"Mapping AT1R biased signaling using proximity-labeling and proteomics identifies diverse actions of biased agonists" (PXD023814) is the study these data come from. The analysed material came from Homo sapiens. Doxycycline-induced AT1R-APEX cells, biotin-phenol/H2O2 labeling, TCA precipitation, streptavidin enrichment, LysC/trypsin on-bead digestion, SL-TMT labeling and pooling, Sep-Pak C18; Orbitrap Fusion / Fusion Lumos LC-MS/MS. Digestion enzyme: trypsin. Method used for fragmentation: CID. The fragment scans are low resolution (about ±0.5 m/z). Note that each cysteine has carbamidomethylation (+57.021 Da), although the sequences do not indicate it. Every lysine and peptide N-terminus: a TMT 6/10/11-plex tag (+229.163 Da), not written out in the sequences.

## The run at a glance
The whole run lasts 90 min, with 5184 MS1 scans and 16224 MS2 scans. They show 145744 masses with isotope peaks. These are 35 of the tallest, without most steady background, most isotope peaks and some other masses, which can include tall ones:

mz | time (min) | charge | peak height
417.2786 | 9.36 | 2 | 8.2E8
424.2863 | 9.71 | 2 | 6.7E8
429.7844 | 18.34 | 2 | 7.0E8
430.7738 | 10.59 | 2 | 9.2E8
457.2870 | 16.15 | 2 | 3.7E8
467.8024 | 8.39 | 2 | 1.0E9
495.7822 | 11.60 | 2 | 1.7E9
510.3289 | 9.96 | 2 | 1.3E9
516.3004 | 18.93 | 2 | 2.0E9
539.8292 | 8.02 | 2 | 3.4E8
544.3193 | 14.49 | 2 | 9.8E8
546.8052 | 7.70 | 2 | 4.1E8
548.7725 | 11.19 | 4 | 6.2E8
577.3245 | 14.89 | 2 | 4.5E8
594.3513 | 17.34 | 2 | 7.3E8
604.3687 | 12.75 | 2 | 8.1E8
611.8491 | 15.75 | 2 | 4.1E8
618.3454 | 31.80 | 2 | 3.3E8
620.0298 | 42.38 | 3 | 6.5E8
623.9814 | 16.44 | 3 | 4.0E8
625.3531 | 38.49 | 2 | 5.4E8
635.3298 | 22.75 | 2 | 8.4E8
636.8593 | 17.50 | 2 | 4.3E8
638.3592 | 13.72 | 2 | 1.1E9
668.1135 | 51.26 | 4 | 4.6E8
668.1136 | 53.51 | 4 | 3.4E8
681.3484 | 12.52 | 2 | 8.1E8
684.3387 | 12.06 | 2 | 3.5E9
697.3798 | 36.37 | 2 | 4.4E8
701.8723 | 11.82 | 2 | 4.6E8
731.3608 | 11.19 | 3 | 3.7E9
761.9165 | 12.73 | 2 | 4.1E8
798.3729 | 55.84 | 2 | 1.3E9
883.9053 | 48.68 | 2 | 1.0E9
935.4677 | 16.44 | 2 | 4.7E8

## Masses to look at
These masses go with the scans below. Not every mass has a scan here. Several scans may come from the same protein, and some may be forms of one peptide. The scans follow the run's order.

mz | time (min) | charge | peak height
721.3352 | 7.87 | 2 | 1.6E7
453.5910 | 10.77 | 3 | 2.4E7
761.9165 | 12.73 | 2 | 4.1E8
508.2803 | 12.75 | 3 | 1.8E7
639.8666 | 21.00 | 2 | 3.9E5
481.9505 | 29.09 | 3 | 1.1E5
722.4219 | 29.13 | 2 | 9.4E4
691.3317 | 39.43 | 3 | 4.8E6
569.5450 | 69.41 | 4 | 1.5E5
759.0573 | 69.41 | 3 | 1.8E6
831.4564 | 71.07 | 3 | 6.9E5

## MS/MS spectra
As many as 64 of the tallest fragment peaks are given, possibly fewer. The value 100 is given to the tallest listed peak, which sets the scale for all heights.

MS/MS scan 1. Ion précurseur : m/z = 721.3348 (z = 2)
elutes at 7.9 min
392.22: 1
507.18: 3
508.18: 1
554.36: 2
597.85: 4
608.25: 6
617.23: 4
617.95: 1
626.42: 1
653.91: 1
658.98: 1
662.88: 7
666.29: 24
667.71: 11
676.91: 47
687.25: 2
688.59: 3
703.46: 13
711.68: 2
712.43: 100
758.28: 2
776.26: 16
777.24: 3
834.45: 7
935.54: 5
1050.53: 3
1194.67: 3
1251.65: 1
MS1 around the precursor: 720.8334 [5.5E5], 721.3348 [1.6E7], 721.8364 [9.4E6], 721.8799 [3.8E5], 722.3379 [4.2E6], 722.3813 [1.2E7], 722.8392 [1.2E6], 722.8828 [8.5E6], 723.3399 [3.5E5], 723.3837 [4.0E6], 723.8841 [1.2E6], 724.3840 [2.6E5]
Ranking: {"YDSAPATDGSGTA": "99%"}
From: Streptavidin (P22629, Streptomyces avidinii), a common contaminant
Identified fragments:
  712.43 precursor-H2O^2
  666.29 b4
  776.26 y9
  834.45 b6
  608.25 y7
  935.54 b7
  1194.67 b10
  1050.53 b8
  507.18 y6
  777.24 y9 isotope
  392.22 y5
  1251.65 b11
  508.18 y6 isotope

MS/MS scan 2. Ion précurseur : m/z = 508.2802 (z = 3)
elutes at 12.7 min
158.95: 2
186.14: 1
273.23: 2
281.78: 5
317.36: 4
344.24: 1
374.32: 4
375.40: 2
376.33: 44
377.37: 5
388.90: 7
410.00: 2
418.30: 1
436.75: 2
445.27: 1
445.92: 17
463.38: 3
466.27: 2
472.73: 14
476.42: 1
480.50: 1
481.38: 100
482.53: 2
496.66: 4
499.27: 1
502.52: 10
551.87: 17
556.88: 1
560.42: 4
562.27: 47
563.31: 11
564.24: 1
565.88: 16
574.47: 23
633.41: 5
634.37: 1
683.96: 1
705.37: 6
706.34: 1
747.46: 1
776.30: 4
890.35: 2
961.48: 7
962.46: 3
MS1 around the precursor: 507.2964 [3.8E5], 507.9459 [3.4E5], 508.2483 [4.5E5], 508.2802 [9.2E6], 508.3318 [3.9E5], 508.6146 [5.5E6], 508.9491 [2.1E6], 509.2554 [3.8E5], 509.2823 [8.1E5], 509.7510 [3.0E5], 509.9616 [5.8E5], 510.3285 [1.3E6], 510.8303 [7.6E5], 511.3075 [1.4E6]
Ranking: {"SGTTEANAWK": "99%"}
From: Streptavidin (P22629, Streptomyces avidinii), a common contaminant
Identified fragments:
  481.38 b8^2
  562.27 y2
  376.33 y1
  574.47 b9^2
  445.92 b7^2
  472.73 b8-H2O^2 or b8-NH3^2
  563.31 y2 isotope
  502.52 precursor-H2O^3
  961.48 b8
  388.90 b6^2
  705.37 b5
  377.37 y1 isotope
  281.78 y2^2
  633.41 y3
  776.30 b6
  962.46 b8 isotope
  706.34 b5 isotope
  634.37 y3 isotope

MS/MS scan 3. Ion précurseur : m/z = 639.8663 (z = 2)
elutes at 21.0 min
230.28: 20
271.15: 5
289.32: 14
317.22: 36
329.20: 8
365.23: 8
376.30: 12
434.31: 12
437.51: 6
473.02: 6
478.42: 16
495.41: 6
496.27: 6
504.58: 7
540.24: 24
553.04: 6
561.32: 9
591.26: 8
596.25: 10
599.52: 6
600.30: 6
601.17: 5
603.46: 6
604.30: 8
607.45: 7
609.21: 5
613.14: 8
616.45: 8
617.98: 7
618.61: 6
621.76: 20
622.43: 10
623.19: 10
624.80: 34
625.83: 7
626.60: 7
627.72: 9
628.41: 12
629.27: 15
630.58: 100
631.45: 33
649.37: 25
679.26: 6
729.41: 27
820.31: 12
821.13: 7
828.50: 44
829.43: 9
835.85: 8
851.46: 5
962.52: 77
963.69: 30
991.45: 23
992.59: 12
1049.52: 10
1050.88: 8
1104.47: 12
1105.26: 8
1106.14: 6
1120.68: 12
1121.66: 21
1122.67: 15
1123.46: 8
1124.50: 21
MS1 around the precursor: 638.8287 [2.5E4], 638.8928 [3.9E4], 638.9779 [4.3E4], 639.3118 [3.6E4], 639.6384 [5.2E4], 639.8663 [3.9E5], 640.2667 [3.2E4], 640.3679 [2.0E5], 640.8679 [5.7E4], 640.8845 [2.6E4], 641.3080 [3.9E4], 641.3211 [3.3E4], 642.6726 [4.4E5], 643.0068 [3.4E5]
Ranking: {"SPSEVVYLR": "99%"}
From: Metal transporter CNNM1 (CNNM1, Q9NRU3)
Identified fragments:
  630.58 precursor-H2O^2
  962.52 y8
  828.50 b6
  317.22 b1
  963.69 y8 isotope
  729.41 b5
  649.37 y5
  991.45 b7
  289.32 a1
  1104.47 b8
  992.59 b7 isotope
  434.31 y3-NH3
  829.43 b6 isotope
  271.15 y2-NH3

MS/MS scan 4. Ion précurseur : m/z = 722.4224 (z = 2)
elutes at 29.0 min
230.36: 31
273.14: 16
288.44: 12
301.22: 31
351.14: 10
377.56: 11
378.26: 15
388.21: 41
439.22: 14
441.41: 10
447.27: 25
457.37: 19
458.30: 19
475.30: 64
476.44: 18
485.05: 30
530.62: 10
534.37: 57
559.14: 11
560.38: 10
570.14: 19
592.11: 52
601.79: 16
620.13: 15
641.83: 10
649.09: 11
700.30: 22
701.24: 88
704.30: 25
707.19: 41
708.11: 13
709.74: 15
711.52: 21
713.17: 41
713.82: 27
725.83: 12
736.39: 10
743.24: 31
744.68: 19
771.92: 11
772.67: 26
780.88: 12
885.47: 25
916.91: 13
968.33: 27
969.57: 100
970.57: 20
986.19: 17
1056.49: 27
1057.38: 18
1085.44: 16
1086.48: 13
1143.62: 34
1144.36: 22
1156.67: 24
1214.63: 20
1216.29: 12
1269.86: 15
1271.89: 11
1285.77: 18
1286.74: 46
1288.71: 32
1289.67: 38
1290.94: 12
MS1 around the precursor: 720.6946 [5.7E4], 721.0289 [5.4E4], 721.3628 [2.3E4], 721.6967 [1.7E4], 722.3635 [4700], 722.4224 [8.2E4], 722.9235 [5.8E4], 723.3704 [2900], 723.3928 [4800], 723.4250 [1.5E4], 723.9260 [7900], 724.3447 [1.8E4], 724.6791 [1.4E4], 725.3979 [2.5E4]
Ranking: {"ASSPEALTVAIR": "99%"}
From: Disco-interacting protein 2 homolog A (DIP2A, Q14689) (or a close relative)
Identified fragments:
  969.57 y9
  701.24 b5
  475.30 b3
  713.17 precursor-H2O^2
  388.21 b2
  1143.62 y11
  301.22 b1
  1056.49 y10
  447.27 a3
  885.47 b7
  1156.67 b10
  970.57 y9 isotope
  458.30 y4
  1057.38 y10 isotope
  476.44 b3 isotope
  273.14 a1
  1085.44 b9
  1269.86 b11
  1086.48 b9 isotope

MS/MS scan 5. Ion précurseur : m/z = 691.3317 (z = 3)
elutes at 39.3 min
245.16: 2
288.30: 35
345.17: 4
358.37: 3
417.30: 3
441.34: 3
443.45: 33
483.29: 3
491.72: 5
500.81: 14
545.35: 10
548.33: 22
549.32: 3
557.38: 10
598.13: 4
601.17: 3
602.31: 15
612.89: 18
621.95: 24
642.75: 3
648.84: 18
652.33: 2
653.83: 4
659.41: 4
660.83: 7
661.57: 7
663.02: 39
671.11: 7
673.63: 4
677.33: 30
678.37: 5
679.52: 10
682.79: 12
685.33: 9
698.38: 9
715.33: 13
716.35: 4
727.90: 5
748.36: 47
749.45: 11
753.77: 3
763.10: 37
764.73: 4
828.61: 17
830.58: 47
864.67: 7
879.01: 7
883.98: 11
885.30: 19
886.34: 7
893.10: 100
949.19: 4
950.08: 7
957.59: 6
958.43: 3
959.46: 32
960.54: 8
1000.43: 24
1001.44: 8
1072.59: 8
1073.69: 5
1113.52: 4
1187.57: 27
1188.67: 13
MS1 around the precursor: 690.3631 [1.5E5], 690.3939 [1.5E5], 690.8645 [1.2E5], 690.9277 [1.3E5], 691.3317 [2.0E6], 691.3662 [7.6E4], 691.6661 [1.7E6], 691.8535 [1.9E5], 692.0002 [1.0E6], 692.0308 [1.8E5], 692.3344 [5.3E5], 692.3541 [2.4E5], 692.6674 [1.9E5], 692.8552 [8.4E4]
Ranking: {"DAEGLDEIDHAEMELR": "99%"}
From: Plasma membrane calcium-transporting ATPase 4 (ATP2B4, P23634)
Identified fragments:
  893.10 b14^2
  830.58 b6
  748.36 y6
  663.02 b10^2
  763.10 b12^2
  288.30 y2
  443.45 y7^2
  959.46 b7
  677.33 y5
  1187.57 b9
  621.95 y10^2
  1000.43 y8
  548.33 y4
  885.30 y7
  612.89 y10-H2O^2
  828.61 b13^2
  602.31 b4
  500.81 y8^2
  1188.67 b9 isotope
  715.33 b5
  749.45 y6 isotope
  883.98 b14-H2O^2
  557.38 y9^2
  545.35 b3
  679.52 y11^2
  685.33 precursor-H2O^3
  698.38 b11^2
  960.54 b7 isotope
  1072.59 b8
  1001.44 y8 isotope
  886.34 y7 isotope
  678.37 y5 isotope
  491.72 y8-H2O^2
  1073.69 b8 isotope
  653.83 b10-H2O^2
  659.41 y5-H2O
  716.35 b5 isotope
  1113.52 y9
  345.17 b1
  549.32 y4 isotope
  417.30 y3

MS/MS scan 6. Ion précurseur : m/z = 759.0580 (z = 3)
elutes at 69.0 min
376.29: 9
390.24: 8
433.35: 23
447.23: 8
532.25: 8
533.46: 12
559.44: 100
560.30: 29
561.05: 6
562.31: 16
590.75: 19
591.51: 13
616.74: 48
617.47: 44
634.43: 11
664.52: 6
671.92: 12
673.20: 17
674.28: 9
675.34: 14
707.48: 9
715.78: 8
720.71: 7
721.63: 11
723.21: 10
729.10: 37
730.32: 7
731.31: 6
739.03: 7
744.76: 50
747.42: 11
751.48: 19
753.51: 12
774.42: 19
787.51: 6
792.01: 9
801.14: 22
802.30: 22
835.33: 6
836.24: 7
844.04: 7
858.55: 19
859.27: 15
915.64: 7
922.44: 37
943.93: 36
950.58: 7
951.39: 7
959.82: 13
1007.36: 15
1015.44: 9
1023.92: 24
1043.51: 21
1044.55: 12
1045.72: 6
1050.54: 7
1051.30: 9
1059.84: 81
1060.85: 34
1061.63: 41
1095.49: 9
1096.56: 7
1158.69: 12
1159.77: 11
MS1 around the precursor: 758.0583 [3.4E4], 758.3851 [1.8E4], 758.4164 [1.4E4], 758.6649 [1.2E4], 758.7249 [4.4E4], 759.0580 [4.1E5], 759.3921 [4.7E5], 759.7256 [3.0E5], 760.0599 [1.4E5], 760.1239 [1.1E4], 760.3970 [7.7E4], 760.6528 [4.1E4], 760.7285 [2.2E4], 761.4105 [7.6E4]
Ranking: {"CGILTPGDDFLCLEGK, carrying a sodium ion in place of a proton (+21.982 Da) at an undetermined site": "90%"}
From: Plasma membrane calcium-transporting ATPase 4 (ATP2B4, P23634)
Identified fragments:
  616.74 y8^2
  943.93 y15^2
  433.35 y2
  801.14 b12^2
  1043.51 b8
  751.48 y11^2
  774.42 b5
  590.75 b9^2
  858.55 y13^2
  562.31 y3
  675.34 y4
  1044.55 b8 isotope
  1095.49 y7
  376.29 y1
  792.01 b12-H2O^2
  532.25 a3
  390.24 b1
  447.23 b2
  1096.56 y7 isotope
  950.58 b15^2
  835.33 y5
  664.52 b10^2

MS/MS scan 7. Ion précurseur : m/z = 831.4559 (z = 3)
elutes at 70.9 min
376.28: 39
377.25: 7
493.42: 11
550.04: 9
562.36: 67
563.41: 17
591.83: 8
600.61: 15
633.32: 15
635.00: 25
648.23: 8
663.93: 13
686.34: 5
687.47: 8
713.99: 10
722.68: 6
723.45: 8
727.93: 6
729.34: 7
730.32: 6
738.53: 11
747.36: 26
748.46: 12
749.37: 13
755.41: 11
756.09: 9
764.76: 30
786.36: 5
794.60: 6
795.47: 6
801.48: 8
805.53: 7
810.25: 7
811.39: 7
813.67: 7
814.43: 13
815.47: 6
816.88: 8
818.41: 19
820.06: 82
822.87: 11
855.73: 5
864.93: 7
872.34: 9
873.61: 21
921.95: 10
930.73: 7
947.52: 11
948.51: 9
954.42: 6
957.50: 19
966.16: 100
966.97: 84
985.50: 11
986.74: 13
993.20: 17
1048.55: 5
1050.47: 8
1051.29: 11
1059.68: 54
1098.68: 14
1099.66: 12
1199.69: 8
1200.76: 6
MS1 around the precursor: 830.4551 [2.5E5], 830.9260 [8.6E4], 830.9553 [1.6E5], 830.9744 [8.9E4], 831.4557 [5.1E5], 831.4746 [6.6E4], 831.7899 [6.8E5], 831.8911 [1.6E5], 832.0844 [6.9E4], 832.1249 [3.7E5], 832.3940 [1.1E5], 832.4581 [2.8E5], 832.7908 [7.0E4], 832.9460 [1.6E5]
Relative to scan 2, this peptide measures about 969.53 Da heavier. Recurring here: that scan's y1, y2 and y3. Shifted by that mass, divided by the ion's charge: scan 2's b6^2 to 873.61 (b14^2 here), b8^2 to 966.16 (b16^2 here).
Ranking: {"INTQWLLTSGTTEANAWK": "99%"}
From: Streptavidin (P22629, Streptomyces avidinii), a common contaminant
Identified fragments:
  966.16 b16^2
  562.36 y2
  376.28 y1
  747.36 y4
  635.00 b9-H2O^2
  873.61 b14^2
  818.41 y5
  563.41 y2 isotope
  633.32 y3
  1098.68 b7
  748.46 y4 isotope
  1099.66 b7 isotope
  985.50 b6
  493.42 b6^2
  947.52 y6
  713.99 b11-H2O^2
  872.34 b5
  801.48 y5-NH3
  1199.69 b8
  729.34 y4-H2O
  811.39 y13^2
  377.25 y1 isotope
  1200.76 b8 isotope
  1048.55 y7
  686.34 b4

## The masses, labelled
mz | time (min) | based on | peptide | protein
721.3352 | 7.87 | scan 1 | YDSAPATDGSGTA | Streptavidin (P22629) of Streptomyces avidinii, a contaminant
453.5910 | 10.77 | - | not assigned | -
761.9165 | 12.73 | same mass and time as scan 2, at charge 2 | SGTTEANAWK | Streptavidin (P22629) of Streptomyces avidinii, a contaminant
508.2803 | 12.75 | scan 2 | SGTTEANAWK | Streptavidin (P22629) of Streptomyces avidinii, a contaminant
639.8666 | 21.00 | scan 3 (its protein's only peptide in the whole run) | SPSEVVYLR | CNNM1 (rests on one peptide)
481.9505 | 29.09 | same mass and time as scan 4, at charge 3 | ASSPEALTVAIR | DIP2A (or a close relative)
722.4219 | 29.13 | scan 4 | ASSPEALTVAIR | DIP2A (or a close relative)
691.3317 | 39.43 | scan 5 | DAEGLDEIDHAEMELR | ATP2B4
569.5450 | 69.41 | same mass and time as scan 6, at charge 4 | CGILTPGDDFLCLEGK + a sodium ion in place of a proton (+21.982 Da) (site open) | ATP2B4
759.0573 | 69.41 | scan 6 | CGILTPGDDFLCLEGK plus a sodium ion in place of a proton (+21.982 Da), site not determined | ATP2B4
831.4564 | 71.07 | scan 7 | INTQWLLTSGTTEANAWK | Streptavidin (P22629) of Streptomyces avidinii, a contaminant

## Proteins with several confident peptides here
- Scans 1, 2 and 7: 3 peptides of Streptavidin (P22629, Streptomyces avidinii), a common contaminant. These scans cover residues 84-96 and 128-145 of its 183 residues.
- Scans 5 and 6: 2 peptides of Plasma membrane calcium-transporting ATPase 4 (ATP2B4, P23634). These scans cover residues 710-725 and 1072-1087 of its 1241 residues.